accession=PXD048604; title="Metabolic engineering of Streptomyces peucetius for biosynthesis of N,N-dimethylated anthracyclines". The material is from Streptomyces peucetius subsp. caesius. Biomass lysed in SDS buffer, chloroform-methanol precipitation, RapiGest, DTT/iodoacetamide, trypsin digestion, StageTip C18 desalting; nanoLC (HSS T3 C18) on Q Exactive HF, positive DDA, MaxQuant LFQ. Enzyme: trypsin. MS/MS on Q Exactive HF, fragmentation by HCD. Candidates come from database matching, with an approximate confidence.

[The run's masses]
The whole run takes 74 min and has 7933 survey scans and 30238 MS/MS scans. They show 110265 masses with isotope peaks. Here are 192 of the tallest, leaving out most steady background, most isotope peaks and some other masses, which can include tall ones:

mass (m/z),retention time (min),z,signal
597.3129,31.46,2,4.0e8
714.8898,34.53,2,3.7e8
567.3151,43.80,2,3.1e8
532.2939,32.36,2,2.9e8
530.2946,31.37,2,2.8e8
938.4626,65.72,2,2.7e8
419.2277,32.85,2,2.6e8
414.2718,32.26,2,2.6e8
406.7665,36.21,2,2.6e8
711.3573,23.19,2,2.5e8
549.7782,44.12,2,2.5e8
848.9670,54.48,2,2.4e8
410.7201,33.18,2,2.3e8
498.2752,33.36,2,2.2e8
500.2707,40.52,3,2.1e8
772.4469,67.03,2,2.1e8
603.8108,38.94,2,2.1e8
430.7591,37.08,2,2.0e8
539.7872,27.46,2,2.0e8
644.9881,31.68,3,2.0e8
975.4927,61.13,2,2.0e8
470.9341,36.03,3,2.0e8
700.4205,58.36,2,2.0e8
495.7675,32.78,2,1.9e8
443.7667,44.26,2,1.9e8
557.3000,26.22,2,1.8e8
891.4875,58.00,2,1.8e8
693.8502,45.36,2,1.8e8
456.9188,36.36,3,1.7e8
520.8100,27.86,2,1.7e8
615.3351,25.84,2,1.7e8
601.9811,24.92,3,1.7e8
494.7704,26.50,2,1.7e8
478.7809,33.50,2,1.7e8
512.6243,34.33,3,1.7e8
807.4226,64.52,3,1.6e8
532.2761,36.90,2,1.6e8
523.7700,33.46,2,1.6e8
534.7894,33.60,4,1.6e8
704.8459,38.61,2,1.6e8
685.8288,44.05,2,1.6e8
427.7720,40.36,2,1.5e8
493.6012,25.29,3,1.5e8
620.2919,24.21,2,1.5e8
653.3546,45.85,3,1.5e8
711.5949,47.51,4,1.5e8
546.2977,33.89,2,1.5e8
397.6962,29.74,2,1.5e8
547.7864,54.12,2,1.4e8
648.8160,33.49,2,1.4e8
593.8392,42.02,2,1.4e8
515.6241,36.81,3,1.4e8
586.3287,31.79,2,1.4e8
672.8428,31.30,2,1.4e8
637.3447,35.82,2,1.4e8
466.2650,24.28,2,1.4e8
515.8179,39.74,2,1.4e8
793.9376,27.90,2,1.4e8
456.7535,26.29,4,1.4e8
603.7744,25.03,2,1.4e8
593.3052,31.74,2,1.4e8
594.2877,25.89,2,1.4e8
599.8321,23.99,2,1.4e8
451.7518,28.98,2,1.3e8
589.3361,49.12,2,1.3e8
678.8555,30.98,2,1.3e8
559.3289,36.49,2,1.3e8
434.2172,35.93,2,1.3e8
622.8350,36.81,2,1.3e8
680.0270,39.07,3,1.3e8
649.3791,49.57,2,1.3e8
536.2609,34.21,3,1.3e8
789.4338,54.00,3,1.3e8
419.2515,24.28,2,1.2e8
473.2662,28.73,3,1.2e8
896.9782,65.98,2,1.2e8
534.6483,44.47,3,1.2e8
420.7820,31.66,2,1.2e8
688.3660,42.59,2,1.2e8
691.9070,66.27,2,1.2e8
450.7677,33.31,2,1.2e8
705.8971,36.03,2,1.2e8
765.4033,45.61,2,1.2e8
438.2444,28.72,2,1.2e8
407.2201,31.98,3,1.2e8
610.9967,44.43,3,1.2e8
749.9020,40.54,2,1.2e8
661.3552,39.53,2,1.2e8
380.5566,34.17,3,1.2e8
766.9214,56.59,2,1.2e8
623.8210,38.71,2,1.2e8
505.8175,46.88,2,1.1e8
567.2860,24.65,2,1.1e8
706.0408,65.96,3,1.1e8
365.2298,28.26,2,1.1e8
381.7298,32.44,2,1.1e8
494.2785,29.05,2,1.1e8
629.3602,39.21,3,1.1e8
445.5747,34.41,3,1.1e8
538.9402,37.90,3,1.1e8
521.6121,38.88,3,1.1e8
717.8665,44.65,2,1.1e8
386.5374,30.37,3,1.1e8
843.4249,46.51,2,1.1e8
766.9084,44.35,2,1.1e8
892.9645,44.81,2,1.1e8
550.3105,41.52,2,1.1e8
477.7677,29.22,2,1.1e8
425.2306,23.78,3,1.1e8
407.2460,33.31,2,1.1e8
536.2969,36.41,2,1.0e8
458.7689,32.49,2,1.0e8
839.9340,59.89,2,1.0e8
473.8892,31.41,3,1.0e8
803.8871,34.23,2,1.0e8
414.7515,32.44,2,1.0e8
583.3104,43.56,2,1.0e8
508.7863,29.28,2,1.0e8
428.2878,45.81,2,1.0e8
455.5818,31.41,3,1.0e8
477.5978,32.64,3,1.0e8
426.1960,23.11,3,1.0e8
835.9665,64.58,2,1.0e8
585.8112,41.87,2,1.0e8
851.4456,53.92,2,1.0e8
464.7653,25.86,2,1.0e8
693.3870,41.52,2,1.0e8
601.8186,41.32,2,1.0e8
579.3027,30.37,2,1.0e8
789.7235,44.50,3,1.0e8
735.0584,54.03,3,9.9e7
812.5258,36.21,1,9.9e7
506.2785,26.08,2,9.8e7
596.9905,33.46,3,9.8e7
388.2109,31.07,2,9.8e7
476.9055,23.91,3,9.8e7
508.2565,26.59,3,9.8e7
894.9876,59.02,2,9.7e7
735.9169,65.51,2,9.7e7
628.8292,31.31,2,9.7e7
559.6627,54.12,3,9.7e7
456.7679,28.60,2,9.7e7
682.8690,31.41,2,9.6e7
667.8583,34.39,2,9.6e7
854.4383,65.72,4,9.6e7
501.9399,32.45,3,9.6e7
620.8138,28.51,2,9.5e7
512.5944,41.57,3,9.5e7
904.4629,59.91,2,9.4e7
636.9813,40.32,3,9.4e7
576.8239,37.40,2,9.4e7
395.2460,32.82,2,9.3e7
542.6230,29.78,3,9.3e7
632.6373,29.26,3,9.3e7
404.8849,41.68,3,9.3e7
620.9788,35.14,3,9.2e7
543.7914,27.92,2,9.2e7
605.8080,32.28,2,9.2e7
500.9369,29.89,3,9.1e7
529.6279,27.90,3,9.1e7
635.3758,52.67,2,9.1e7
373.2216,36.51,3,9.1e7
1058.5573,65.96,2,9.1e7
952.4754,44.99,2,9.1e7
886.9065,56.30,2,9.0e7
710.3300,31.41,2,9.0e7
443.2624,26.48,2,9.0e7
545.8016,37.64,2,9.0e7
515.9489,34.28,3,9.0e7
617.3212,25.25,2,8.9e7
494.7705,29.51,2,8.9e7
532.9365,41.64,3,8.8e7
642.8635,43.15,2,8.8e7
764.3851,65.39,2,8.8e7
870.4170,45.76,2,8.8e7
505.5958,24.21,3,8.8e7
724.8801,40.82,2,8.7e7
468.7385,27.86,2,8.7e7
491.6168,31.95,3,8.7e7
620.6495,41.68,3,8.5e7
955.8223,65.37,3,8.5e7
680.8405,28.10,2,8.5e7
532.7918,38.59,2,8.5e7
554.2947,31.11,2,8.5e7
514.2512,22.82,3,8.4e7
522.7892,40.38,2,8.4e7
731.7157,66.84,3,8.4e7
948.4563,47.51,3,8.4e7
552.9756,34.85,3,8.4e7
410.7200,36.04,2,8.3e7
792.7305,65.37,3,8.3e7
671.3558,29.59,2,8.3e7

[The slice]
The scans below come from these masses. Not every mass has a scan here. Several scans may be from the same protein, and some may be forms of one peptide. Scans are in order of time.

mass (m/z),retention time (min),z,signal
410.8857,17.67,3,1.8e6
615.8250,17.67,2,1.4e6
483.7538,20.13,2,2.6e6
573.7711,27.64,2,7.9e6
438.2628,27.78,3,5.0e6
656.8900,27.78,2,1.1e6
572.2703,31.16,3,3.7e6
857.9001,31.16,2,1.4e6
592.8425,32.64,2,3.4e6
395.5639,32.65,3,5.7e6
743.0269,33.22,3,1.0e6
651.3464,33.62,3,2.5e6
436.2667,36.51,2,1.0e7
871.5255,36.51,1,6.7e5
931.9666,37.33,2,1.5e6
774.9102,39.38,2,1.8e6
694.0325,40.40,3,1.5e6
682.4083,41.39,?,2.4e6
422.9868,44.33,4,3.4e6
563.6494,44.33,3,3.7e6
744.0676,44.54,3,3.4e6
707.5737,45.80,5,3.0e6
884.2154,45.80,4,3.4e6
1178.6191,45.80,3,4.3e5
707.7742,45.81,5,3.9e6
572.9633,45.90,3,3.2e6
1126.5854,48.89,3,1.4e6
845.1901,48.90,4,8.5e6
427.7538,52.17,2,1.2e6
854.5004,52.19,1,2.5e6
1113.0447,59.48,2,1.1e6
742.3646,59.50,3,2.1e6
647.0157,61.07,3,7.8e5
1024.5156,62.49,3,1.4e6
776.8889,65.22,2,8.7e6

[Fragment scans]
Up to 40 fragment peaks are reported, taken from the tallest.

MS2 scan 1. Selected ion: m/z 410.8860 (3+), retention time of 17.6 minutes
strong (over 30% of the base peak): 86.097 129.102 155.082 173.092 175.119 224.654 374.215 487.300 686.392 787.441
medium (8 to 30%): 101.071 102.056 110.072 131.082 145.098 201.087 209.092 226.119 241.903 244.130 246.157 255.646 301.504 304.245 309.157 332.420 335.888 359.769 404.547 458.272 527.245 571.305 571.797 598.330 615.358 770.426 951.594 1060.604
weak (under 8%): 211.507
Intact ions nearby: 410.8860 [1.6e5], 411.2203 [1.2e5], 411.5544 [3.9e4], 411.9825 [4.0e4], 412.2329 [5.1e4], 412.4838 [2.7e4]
Peaks accounted for: y1+ 175.119 | y2+ 246.157 | y3+ 374.215 | y4+ 487.300 | y5+ 615.358 | y6+ 686.392 | y7+ 787.441 | y8++ 458.272 | b2+ 201.087 | y5-NH3+ 598.330 | y10-H2O++ 571.305 | y10-NH3++ 571.797 | b5-H2O+ 527.245 | a2+ 173.092 | int(DK) 244.130 | imm. L/I 86.097 | imm. Q 101.071 | imm. E 102.056
Call: AEDKTAQLQAR - 99%

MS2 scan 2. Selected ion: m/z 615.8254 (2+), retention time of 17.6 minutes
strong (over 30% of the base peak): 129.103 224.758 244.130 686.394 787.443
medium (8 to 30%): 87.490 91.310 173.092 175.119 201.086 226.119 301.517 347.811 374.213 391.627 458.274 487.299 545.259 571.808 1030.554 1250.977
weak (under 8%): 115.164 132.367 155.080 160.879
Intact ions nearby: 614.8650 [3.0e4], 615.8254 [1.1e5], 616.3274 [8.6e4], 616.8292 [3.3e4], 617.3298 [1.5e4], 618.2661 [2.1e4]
The same neutral mass as scan 1, at another charge and at about the same time. The peaks in common include that scan's b2+, y1+, y3+, y4+, y6+, y7+ and y8++.
Peaks accounted for: y1+ 175.119 | y3+ 374.213 | y4+ 487.299 | y6+ 686.394 | y7+ 787.443 | y8++ 458.274 | y9+ 1030.554 | b2+ 201.086 | b5+ 545.259 | a2+ 173.092 | int(DK) 244.130
Call: AEDKTAQLQAR - 99%

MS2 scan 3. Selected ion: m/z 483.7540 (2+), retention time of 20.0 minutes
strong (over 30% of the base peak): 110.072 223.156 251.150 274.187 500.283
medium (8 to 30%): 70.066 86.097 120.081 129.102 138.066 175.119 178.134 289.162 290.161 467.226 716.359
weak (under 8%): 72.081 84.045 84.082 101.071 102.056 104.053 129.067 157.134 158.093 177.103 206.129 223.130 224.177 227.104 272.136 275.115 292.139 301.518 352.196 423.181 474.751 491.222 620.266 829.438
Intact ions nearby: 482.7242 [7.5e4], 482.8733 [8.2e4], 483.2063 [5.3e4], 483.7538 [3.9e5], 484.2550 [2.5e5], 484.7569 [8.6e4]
Peaks accounted for: y1+ 175.119 | y2+ 274.187 | y4+ 500.283 | y6+ 716.359 | y7+ 829.438 | b2+ 251.150 | b3+ 352.196 | b4+ 467.226 | y1-NH3+ 158.093 | a2+ 223.156 | p-H2O++ 474.751 | int(PE) 227.104 | imm. P 70.066 | imm. V 72.081 | imm. E-H2O 84.045 | imm. L/I 86.097 | imm. E 102.056 | imm. H 110.072
Call: HITDPEVR - 99%

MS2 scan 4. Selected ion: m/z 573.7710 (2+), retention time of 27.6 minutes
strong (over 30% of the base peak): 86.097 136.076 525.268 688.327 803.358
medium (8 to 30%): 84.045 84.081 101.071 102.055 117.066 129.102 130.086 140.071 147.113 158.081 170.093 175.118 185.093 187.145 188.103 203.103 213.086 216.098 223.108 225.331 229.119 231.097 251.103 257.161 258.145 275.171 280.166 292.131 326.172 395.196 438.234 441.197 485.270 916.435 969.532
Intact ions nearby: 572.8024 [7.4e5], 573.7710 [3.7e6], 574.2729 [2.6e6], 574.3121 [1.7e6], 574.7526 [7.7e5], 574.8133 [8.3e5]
Peaks accounted for: y1+ 147.113 | y2+ 275.171 | y3+ 438.234 | y4+ 525.268 | y5+ 688.327 | y6+ 803.358 | y7+ 916.435 | b2+ 231.097 | y1-H2O+ 129.102 | y1-NH3+ 130.086 | y2-H2O+ 257.161 | y2-NH3+ 258.145 | b2-H2O+ 213.086 | b3-H2O+ 326.172 | b4-H2O+ 441.197 | a1+ 102.055 | a2+ 203.103 | int(YS-CO) 223.108 | int(LD) 229.119 | int(YS) 251.103 | int(YQ) 292.131 | imm. E-H2O 84.045 | imm. K-NH3 84.081 | imm. L/I 86.097 | imm. Q 101.071 | imm. Y 136.076
Call: ETLDYSYQK - 99%

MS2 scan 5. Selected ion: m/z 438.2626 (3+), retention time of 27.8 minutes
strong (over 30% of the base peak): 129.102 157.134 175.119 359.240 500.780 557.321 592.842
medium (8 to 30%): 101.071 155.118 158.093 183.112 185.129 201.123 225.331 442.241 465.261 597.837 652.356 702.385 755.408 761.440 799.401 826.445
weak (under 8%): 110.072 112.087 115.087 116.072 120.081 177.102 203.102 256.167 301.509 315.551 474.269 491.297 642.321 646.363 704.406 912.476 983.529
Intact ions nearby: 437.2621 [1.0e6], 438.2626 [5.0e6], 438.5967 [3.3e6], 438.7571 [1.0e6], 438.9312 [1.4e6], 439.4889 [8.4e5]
Peaks accounted for: y1+ 175.119 | y3+ 359.240 | y4+ 474.269 | y8++ 465.261 | y9++ 500.780 | y10++ 557.321 | y11++ 592.842 | y1-NH3+ 158.093 | y7-NH3+ 799.401 | y9-NH3+ 983.529 | b2-NH3+ 183.112 | int(AL-CO) 157.134 | int(AL) 185.129 | int(ALA) 256.167 | imm. R-NH3 112.087
Call: KALALGREDLAR - 99%

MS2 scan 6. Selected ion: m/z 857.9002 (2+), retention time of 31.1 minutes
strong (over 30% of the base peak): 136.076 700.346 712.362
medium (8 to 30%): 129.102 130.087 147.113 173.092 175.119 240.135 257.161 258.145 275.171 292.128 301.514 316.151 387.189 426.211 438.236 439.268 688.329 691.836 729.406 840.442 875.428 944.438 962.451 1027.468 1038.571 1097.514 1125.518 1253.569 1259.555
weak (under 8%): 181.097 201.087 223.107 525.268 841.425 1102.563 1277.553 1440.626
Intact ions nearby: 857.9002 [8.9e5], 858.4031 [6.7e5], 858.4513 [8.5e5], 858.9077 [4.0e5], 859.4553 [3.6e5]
Relative to scan 4, this peptide measures about 568.26 Da heavier. Recurring here: that scan's y1+, y2+, y3+, y4+ and y5+.
Peaks accounted for: y1+ 147.113 | y2+ 275.171 | y3+ 438.236 | y4+ 525.268 | y5+ 688.329 | y11++ 700.346 | b2+ 201.087 | b9+ 1027.468 | b11+ 1277.553 | b12+ 1440.626 | y1-H2O+ 129.102 | y1-NH3+ 130.087 | y2-H2O+ 257.161 | y2-NH3+ 258.145 | y11-NH3++ 691.836 | b11-H2O+ 1259.555 | a2+ 173.092 | int(YQ) 292.128 | int(PRETLD) 712.362 | imm. Y 136.076
Call: AEDPRETLDYSYQK - 99%

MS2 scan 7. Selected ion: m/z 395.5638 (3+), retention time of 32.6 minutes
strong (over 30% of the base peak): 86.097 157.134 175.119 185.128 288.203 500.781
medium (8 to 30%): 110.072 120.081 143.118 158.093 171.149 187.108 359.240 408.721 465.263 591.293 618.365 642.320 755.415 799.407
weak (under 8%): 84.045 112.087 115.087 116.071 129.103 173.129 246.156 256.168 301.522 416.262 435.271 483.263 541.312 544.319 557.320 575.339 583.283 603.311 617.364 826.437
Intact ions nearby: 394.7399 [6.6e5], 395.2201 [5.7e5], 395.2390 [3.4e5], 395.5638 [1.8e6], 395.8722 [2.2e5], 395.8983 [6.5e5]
Relative to scan 5, this peptide measures about 128.10 Da lighter. Recurring here: scan 5's y1+, y3+, y8++, y9++ and y10++.
Peaks accounted for: y1+ 175.119 | y2+ 246.156 | y3+ 359.240 | y5+ 603.311 | y7++ 408.721 | y8++ 465.263 | y9++ 500.781 | y10++ 557.320 | b2+ 185.128 | b3+ 256.168 | b8+ 826.437 | y1-NH3+ 158.093 | y7-NH3+ 799.407 | a2+ 157.134 | imm. E-H2O 84.045 | imm. L/I 86.097 | imm. R-NH3 112.087
Call: ALALGREDLAR - 99%

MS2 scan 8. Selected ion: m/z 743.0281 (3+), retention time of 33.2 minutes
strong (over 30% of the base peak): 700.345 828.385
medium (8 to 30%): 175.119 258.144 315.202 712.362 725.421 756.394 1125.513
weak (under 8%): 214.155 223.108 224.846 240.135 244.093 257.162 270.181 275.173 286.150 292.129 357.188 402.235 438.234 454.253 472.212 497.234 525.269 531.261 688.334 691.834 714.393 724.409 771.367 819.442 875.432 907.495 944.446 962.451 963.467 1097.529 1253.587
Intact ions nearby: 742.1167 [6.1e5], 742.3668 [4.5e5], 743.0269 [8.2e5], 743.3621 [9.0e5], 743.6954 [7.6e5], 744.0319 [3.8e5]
Peaks accounted for: y2+ 275.173 | y3+ 438.234 | y4+ 525.269 | y5+ 688.334 | y11++ 700.345 | b6++ 357.188 | b7+ 828.385 | y2-H2O+ 257.162 | y2-NH3+ 258.144 | y11-NH3++ 691.834 | a2+ 214.155 | int(RE) 286.150 | int(YQ) 292.129 | int(PRETLD) 712.362
Call: [+57.0215]-ALDRAEDPRETLDYSYQK - 35%

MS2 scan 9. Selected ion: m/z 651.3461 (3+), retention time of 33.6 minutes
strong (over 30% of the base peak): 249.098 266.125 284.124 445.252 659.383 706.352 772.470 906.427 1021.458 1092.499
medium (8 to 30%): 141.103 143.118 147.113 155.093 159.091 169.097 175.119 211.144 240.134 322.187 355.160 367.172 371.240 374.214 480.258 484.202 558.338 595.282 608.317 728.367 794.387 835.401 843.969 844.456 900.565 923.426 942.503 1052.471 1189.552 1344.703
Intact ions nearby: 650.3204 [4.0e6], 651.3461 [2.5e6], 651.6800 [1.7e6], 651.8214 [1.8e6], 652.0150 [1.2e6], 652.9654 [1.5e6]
Peaks accounted for: y1+ 175.119 | y3+ 374.214 | y4+ 445.252 | y5+ 558.338 | y6+ 659.383 | y7+ 772.470 | y8+ 900.565 | y12+ 1344.703 | b2+ 266.125 | b3+ 367.172 | b4+ 480.258 | b5+ 608.317 | b7+ 794.387 | b8+ 923.426 | b9+ 1052.471 | y13-NH3++ 728.367 | b2-NH3+ 249.098
Call: HQTLQGEEEKLTLAAQR - 99%

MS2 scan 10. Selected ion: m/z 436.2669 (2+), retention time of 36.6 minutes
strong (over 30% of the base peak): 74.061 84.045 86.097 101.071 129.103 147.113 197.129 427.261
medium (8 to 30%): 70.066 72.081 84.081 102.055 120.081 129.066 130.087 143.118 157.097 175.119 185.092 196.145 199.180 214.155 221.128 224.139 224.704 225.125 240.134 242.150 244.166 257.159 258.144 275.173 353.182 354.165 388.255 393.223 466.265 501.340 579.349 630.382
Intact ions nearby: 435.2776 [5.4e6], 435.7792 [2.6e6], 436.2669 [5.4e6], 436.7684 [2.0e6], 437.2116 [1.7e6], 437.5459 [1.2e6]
Peaks accounted for: y1+ 147.113 | y2+ 275.173 | y3+ 388.255 | y4+ 501.340 | y5+ 630.382 | b2+ 242.150 | y1-H2O+ 129.103 | y1-NH3+ 130.087 | y2-H2O+ 257.159 | y2-NH3+ 258.144 | b2-H2O+ 224.139 | b2-NH3+ 225.125 | b3-H2O+ 353.182 | b3-NH3+ 354.165 | b4-H2O+ 466.265 | b5-H2O+ 579.349 | a1+ 101.071 | a2+ 214.155 | p-H2O++ 427.261 | imm. E-H2O 84.045 | imm. K-NH3 84.081 | imm. L/I 86.097 | imm. E 102.055
Call: QLELLQK - 99%

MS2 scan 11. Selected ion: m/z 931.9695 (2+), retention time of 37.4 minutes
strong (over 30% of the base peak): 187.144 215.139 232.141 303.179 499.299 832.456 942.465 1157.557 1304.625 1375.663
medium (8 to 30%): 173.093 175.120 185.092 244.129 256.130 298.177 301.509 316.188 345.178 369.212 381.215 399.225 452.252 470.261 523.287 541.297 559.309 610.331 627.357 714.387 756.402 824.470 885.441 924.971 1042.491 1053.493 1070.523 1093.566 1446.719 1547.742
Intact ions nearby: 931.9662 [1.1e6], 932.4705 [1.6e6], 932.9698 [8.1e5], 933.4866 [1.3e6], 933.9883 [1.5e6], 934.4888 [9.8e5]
Peaks accounted for: y1+ 175.120 | y2+ 232.141 | y3+ 303.179 | y5+ 499.299 | y6+ 627.357 | y7+ 756.402 | y8+ 885.441 | y9+ 942.465 | y10+ 1070.523 | y11+ 1157.557 | y12+ 1304.625 | y13+ 1375.663 | y15+ 1547.742 | b2+ 215.139 | b3+ 316.188 | b6+ 559.309 | y6-NH3+ 610.331 | y10-NH3+ 1053.493 | b3-H2O+ 298.177 | b4-H2O+ 399.225 | b5-H2O+ 470.261 | b6-H2O+ 541.297 | a2+ 187.144 | int(TA) 173.093 | int(TAA) 244.129 | int(TTAA) 345.178
Call: TLTTAAFSQGEEQPVAGR - 99%

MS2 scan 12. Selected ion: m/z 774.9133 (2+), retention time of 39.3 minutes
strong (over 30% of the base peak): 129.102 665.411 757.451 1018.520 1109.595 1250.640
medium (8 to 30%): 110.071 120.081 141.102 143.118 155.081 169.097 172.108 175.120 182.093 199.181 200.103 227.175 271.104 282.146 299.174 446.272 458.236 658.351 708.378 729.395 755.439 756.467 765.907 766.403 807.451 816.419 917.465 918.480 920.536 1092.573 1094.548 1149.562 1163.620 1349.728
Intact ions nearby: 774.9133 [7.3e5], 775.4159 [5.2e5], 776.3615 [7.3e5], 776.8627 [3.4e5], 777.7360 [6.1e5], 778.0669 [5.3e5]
Peaks accounted for: y4+ 458.236 | y6+ 708.378 | y7+ 807.451 | y8+ 920.536 | y10+ 1092.573 | y11+ 1163.620 | y12+ 1250.640 | y13+ 1349.728 | b2+ 200.103 | b3+ 299.174 | y9-NH3+ 1018.520 | b2-H2O+ 182.093 | b3-NH3+ 282.146 | a2+ 172.108 | p-H2O++ 765.907 | p-NH3++ 766.403 | imm. H 110.071
Call: QAVSAGDIVHLRPAD - 99%
Apparently also in the isolation window: LLATMTTSAPDAVTR, 2+, precursor 774.41. Ions: y1+ 175.120 | b2+ 227.175 | y4+ 446.272 | y6+ 658.351 | y7+ 729.395 | y8+ 816.419 | y9+ 917.465 | y11+ 1149.562

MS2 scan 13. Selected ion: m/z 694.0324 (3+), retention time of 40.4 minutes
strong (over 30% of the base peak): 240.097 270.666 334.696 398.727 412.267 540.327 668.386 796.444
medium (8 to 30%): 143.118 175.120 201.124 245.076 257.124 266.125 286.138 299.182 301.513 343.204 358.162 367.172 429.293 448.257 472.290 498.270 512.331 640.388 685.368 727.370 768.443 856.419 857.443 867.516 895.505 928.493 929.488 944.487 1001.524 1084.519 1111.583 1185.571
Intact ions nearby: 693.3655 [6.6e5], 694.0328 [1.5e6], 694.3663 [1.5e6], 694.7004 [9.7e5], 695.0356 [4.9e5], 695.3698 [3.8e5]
Peaks accounted for: y4+ 498.270 | y6+ 727.370 | y7+ 856.419 | y9+ 1084.519 | y10+ 1185.571 | b3+ 299.182 | b4+ 412.267 | b5+ 540.327 | b5++ 270.666 | b6+ 668.386 | b6++ 334.696 | b7+ 796.444 | b7++ 398.727 | b8+ 895.505 | b8++ 448.257 | b10+ 1111.583 | a5+ 512.331 | a6+ 640.388 | a7+ 768.443 | a8+ 867.516 | int(VT) 201.124 | int(QQ) 257.124 | int(QH) 266.125 | int(DLE) 358.162 | int(TQH) 367.172
Call: RAALQQQVTDLETQHQTL - 99%

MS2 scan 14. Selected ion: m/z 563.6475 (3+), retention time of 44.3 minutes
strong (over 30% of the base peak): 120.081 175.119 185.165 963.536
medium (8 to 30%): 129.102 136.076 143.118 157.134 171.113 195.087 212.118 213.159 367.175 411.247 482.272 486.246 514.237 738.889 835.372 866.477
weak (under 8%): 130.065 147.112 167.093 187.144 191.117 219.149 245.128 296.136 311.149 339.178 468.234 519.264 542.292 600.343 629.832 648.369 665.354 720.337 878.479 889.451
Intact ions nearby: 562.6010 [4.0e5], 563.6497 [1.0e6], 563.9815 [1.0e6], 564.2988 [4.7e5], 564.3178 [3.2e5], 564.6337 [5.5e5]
Peaks accounted for: y1+ 175.119 | y3+ 411.247 | y8+ 866.477 | y9+ 963.536 | y9++ 482.272 | y12++ 629.832 | y13++ 665.354 | y14++ 738.889 | b2+ 213.159 | y10-NH3++ 542.292 | a2+ 185.165 | int(GL-CO) 143.118 | int(GH-CO) 167.093 | int(GL) 171.113 | int(GH) 195.087 | int(TGH) 296.136 | int(ATGH) 367.175 | imm. F 120.081
Call: VLFATGHPGGLLDVHR - 90%

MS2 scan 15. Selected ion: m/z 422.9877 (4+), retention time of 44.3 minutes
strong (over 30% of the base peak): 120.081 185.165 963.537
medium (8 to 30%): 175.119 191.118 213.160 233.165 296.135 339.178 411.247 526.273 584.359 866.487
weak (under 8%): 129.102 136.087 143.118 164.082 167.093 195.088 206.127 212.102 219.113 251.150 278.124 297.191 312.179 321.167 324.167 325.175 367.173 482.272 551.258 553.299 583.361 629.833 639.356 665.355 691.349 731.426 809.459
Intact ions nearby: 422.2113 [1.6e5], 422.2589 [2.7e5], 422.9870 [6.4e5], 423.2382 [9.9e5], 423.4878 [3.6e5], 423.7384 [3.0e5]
The same neutral mass as scan 14, at another charge and at about the same time. The peaks in common include scan 14's b2+, y1+, y3+, y8+, y9+, y9++, y12++ and y13++.
Peaks accounted for: y1+ 175.119 | y2+ 312.179 | y3+ 411.247 | y3++ 206.127 | y4+ 526.273 | y5+ 639.356 | y7+ 809.459 | y8+ 866.487 | y9+ 963.537 | y9++ 482.272 | y12++ 629.833 | y13++ 665.355 | b2+ 213.160 | a2+ 185.165 | int(GH-CO) 167.093 | int(FA-CO) 191.118 | int(GH) 195.088 | int(PGG) 212.102 | int(FA) 219.113 | int(TGH-H2O) 278.124 | int(TGH) 296.135 | int(ATGH) 367.173 | int(PGGLLD) 553.299 | imm. F 120.081
Call: VLFATGHPGGLLDVHR - 99%

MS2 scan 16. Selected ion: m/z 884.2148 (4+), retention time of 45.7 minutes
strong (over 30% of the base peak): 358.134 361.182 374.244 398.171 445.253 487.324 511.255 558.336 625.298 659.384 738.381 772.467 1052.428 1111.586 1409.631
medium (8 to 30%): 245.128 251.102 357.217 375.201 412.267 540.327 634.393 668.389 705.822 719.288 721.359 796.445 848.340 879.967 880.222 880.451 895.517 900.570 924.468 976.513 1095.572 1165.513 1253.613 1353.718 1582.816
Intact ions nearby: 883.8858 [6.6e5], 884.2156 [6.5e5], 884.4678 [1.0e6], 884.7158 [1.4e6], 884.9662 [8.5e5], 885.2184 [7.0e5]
Compared with scan 13, this peptide measures about 1453.75 Da heavier. Shared peaks include scan 13's b4+, b5+, b6+, b7+, b8+ and b10+.
Peaks accounted for: y4+ 445.253 | y5+ 558.336 | y6+ 659.384 | y7+ 772.467 | y8+ 900.570 | y17++ 976.513 | y23+++ 880.451 | b4+ 412.267 | b5+ 540.327 | b6+ 668.389 | b7+ 796.445 | b8+ 895.517 | b10+ 1111.586 | b12+ 1353.718 | b14+ 1582.816 | b16++ 924.468 | b19++ 1095.572 | p-NH3++++ 879.967 | int(TLAA) 357.217 | p-NH3++++ isotope 880.222
Call: RAALQQQVTDLETQHQTLQGEEEKLTLAAQR - 99%

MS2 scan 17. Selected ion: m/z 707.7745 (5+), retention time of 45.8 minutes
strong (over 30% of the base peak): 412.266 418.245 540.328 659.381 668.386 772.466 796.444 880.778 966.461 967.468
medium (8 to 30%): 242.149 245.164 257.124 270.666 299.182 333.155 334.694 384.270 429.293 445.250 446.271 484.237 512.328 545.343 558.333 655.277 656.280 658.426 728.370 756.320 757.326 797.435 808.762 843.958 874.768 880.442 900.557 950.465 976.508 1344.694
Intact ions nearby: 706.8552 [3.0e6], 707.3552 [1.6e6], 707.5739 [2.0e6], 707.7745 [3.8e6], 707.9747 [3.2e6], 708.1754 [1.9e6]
Peaks accounted for: y4+ 445.250 | y5+ 558.333 | y6+ 659.381 | y7+ 772.466 | y8+ 900.557 | y12+ 1344.694 | y15++ 843.958 | y17++ 976.508 | y23+++ 880.442 | b3+ 299.182 | b4+ 412.266 | b5+ 540.328 | b5++ 270.666 | b6+ 668.386 | b6++ 334.694 | b7+ 796.444 | y13-NH3++ 728.370 | a4+ 384.270 | a5+ 512.328 | int(LQ) 242.149 | int(QQ) 257.124 | y23+++ isotope 880.778
Call: RAALQQQVTDLETQHQTLQGEEEKLTLAAQR isolated at M+1 - 90%

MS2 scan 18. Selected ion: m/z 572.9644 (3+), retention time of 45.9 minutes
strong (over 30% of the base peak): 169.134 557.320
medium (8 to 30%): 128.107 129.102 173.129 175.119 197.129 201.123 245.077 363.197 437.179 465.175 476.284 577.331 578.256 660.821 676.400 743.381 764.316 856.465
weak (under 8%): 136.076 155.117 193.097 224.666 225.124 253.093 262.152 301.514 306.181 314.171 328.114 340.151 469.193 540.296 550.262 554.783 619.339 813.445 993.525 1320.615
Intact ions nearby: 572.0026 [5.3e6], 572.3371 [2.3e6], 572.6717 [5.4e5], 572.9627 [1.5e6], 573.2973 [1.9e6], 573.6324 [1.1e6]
Peaks accounted for: y1+ 175.119 | y4+ 557.320 | y6+ 743.381 | y7+ 856.465 | y8+ 993.525 | y9++ 554.783 | y11+ 1320.615 | y11++ 660.821 | b2+ 201.123 | y4-NH3+ 540.296 | b5-H2O+ 476.284 | a2+ 173.129 | int(PV-CO) 169.134 | int(PV) 197.129 | int(DH) 253.093 | int(PDD) 328.114 | int(PDDH) 465.175 | int(PDDHL) 578.256
Call: VTPVPDDHLADPWVR - 99%

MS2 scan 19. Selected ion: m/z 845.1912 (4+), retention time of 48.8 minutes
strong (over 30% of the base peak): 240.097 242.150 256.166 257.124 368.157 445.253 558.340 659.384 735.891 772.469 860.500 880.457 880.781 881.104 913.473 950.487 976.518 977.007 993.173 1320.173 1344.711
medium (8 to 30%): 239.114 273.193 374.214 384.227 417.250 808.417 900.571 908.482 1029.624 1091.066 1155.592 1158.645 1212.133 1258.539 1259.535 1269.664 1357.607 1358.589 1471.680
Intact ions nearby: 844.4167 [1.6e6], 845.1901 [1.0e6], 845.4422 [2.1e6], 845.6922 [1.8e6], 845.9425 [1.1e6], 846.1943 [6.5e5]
Relative to scan 16, this peptide measures about 156.09 Da lighter. The peaks in common include scan 16's y4+, y5+, y6+, y7+, y8+, y17++ and y23+++. Moved by the same mass: scan 16's b4+ to 256.166 (b3+ here), b5+ to 384.227 (b4+ here).
Peaks accounted for: y3+ 374.214 | y4+ 445.253 | y5+ 558.340 | y6+ 659.384 | y7+ 772.469 | y8+ 900.571 | y9+ 1029.624 | y10+ 1158.645 | y12+ 1344.711 | y17++ 976.518 | y19++ 1091.066 | y20++ 1155.592 | y21++ 1212.133 | y21+++ 808.417 | y22++ 1269.664 | y23++ 1320.173 | y23+++ 880.457 | y24+++ 913.473 | b3+ 256.166 | b4+ 384.227 | int(LQ) 242.150 | int(QQ) 257.124
Call: AALQQQVTDLETQHQTLQGEEEKLTLAAQR - 99%

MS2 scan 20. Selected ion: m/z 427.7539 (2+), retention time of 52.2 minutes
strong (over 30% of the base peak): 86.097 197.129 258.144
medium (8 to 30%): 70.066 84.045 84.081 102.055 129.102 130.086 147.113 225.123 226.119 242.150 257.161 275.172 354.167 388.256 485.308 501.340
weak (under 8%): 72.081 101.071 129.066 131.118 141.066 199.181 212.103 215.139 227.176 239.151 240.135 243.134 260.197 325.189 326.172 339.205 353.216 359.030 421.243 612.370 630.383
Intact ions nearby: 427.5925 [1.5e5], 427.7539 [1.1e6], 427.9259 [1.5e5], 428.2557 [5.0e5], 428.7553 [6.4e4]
Compared with scan 10, the neutral mass is about 17.03 Da lighter. Recurring here: scan 10's y1+, y2+, y3+, y4+ and y5+. Shifted by that mass: that scan's b2+ to 225.123.
Peaks accounted for: y1+ 147.113 | y2+ 275.172 | y3+ 388.256 | y4+ 501.340 | y5+ 630.383 | b2+ 225.123 | b3+ 354.167 | y1-H2O+ 129.102 | y1-NH3+ 130.086 | y2-H2O+ 257.161 | y2-NH3+ 258.144 | y5-H2O+ 612.370 | a1+ 84.045 | a2+ 197.129 | a3+ 326.172 | int(LL-CO) 199.181 | int(LE-CO) 215.139 | int(LL) 227.176 | int(LQ) 242.150 | int(LE) 243.134 | imm. K-NH3 84.081 | imm. L/I 86.097 | imm. Q 101.071 | imm. E 102.055
Call: [-17.0265]-QLELLQK - 99%

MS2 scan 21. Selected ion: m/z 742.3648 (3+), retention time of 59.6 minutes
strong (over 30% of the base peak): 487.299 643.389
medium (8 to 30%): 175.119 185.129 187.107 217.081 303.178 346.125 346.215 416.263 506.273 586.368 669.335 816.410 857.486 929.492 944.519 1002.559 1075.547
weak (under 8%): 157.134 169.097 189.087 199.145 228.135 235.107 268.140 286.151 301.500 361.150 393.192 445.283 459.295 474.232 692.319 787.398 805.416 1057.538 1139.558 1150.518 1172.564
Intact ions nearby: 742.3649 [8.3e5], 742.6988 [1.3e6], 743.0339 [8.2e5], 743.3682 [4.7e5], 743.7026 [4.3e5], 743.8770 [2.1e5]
Peaks accounted for: y1+ 175.119 | y2+ 303.178 | y3+ 416.263 | y4+ 487.299 | y5+ 586.368 | y6+ 643.389 | y8+ 857.486 | y9+ 944.519 | y10+ 1075.547 | b2+ 185.129 | b7+ 692.319 | b8+ 805.416 | b11+ 1150.518 | y2-NH3+ 286.151 | y10-H2O+ 1057.538 | b8-H2O+ 787.398 | a2+ 157.134 | int(ES-CO) 189.087 | int(ES) 217.081 | int(GVA) 228.135 | int(SF) 235.107 | int(SEE) 346.125
Call: IAESFSGISEEMSDVGVAIQR - 99%

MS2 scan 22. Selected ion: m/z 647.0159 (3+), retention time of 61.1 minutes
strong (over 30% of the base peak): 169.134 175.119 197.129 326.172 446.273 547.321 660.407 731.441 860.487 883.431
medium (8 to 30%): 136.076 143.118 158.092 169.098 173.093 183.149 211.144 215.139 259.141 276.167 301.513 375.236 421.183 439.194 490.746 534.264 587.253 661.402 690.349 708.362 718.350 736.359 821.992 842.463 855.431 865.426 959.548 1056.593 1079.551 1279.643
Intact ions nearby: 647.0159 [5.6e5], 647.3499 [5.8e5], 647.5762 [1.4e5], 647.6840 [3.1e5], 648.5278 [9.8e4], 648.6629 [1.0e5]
Peaks accounted for: y1+ 175.119 | y2+ 276.167 | y3+ 375.236 | y4+ 446.273 | y5+ 547.321 | y6+ 660.407 | y7+ 731.441 | y8+ 860.487 | y9+ 959.548 | b4+ 439.194 | b7+ 736.359 | b8+ 883.431 | b9++ 490.746 | b10+ 1079.551 | b12+ 1279.643 | y1-NH3+ 158.092 | y2-NH3+ 259.141 | b4-H2O+ 421.183 | b7-H2O+ 718.350 | b8-H2O+ 865.426 | a8+ 855.431 | int(PV-CO) 169.134 | int(TA) 173.093 | int(PV) 197.129 | int(LT) 215.139 | int(PVE) 326.172
Call: ETAHPSLFPVEALTAVTR - 99%

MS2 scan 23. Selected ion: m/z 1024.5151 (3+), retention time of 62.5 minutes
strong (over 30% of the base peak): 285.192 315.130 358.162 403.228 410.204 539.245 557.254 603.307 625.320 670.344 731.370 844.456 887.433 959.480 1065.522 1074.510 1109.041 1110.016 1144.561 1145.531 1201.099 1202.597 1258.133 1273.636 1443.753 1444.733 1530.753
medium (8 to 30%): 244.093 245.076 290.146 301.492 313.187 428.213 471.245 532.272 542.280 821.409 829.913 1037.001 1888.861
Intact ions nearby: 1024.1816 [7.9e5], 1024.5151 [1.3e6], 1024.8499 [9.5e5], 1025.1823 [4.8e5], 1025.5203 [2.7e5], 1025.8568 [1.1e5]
Peaks accounted for: y2+ 290.146 | y3+ 403.228 | y4+ 532.272 | y5+ 603.307 | y6+ 731.370 | y7+ 844.456 | y8+ 959.480 | y9+ 1074.510 | y10+ 1202.597 | y11+ 1273.636 | y13+ 1443.753 | y14+ 1530.753 | y15++ 829.913 | y16++ 887.433 | y17+ 1888.861 | y19++ 1037.001 | y20++ 1065.522 | y21++ 1109.041 | y22++ 1144.561 | y23++ 1201.099 | b4+ 313.187 | b5+ 428.213 | b6+ 557.254 | b7+ 670.344 | y8-H2O++ 471.245 | y15-NH3++ 821.409 | b5-H2O+ 410.204 | b6-H2O+ 539.245 | a4+ 285.192 | int(DQ) 244.093 | int(DE) 245.076 | int(IDE) 358.162
Call: AGAIDELLASGALDDQSGLAKDDIQAELDR isolated at M+1 - 99%

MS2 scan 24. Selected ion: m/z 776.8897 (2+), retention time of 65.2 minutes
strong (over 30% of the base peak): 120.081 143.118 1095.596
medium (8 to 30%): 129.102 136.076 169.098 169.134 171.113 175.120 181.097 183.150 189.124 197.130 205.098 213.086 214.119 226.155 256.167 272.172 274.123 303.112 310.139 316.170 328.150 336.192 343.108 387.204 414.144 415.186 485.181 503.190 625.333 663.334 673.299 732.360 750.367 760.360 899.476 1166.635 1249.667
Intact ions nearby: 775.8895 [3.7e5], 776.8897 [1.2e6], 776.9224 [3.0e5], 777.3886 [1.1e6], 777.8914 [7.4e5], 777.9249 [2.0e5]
Peaks accounted for: no ion series assigned
Call: unassigned
A peptide near this m/z would explain some peaks: AAMLAPVAEWLQPR, 2+, precursor 776.92. Ions: y1+ 175.120 | y2+ 272.172 | b3+ 274.123 | b4+ 387.204 | y7+ 899.476 | y9+ 1095.596 | y10+ 1166.635

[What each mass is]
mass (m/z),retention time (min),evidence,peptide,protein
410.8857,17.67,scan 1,AEDKTAQLQAR,PspA/IM30 family protein (A0ABY6I4D9)
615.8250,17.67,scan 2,AEDKTAQLQAR,PspA/IM30 family protein (A0ABY6I4D9)
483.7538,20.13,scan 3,HITDPEVR,-
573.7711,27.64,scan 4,ETLDYSYQK,PspA/IM30 family protein (A0ABY6I4D9)
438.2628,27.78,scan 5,KALALGREDLAR,PspA/IM30 family protein (A0ABY6I4D9)
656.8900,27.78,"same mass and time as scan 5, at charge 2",KALALGREDLAR,PspA/IM30 family protein (A0ABY6I4D9)
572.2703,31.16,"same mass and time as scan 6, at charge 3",AEDPRETLDYSYQK,PspA/IM30 family protein (A0ABY6I4D9)
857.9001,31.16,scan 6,AEDPRETLDYSYQK,PspA/IM30 family protein (A0ABY6I4D9)
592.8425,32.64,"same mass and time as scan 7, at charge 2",ALALGREDLAR,PspA/IM30 family protein (A0ABY6I4D9)
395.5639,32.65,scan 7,ALALGREDLAR,PspA/IM30 family protein (A0ABY6I4D9)
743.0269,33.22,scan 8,[+57.0215]-ALDRAEDPRETLDYSYQK (only a guess),"PspA/IM30 family protein (A0ABY6I4D9), if the peptide is right"
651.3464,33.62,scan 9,HQTLQGEEEKLTLAAQR,PspA/IM30 family protein (A0ABY6I4D9)
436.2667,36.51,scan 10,QLELLQK,PspA/IM30 family protein (A0ABY6I4D9)
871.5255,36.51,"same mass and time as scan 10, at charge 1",QLELLQK,PspA/IM30 family protein (A0ABY6I4D9)
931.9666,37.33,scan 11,TLTTAAFSQGEEQPVAGR,-
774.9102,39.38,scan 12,QAVSAGDIVHLRPAD,-
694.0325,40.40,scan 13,RAALQQQVTDLETQHQTL,PspA/IM30 family protein (A0ABY6I4D9)
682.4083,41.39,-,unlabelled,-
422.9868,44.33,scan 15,VLFATGHPGGLLDVHR,Phosphatase (A0ABY6I907)
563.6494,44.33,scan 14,VLFATGHPGGLLDVHR,Phosphatase (A0ABY6I907)
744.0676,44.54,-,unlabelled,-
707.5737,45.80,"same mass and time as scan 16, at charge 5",RAALQQQVTDLETQHQTLQGEEEKLTLAAQR,PspA/IM30 family protein (A0ABY6I4D9)
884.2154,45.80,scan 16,RAALQQQVTDLETQHQTLQGEEEKLTLAAQR,PspA/IM30 family protein (A0ABY6I4D9)
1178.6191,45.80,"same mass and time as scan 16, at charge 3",RAALQQQVTDLETQHQTLQGEEEKLTLAAQR,PspA/IM30 family protein (A0ABY6I4D9)
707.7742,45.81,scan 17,RAALQQQVTDLETQHQTLQGEEEKLTLAAQR isolated at M+1,PspA/IM30 family protein (A0ABY6I4D9)
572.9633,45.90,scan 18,VTPVPDDHLADPWVR,-
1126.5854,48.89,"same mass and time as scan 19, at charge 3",AALQQQVTDLETQHQTLQGEEEKLTLAAQR,PspA/IM30 family protein (A0ABY6I4D9)
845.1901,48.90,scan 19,AALQQQVTDLETQHQTLQGEEEKLTLAAQR,PspA/IM30 family protein (A0ABY6I4D9)
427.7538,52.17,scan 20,[-17.0265]-QLELLQK,PspA/IM30 family protein (A0ABY6I4D9)
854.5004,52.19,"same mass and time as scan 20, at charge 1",[-17.0265]-QLELLQK,PspA/IM30 family protein (A0ABY6I4D9)
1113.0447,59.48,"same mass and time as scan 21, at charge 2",IAESFSGISEEMSDVGVAIQR,PspA/IM30 family protein (A0ABY6I4D9)
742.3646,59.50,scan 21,IAESFSGISEEMSDVGVAIQR,PspA/IM30 family protein (A0ABY6I4D9)
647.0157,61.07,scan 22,ETAHPSLFPVEALTAVTR,-
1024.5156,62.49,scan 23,AGAIDELLASGALDDQSGLAKDDIQAELDR isolated at M+1,PspA/IM30 family protein (A0ABY6I4D9)
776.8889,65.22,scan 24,unlabelled,-

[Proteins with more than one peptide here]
- Scans 1, 2, 4, 5, 6, 7, 9, 10, 13, 16, 17, 19, 20, 21 and 23: 12 peptides of PspA/IM30 family protein (OGH68_09520, A0ABY6I4D9). These scans cover residues 19-39, 74-85, 91-121 and 149-210 of its 261 residues. Scan 8 may belong here too.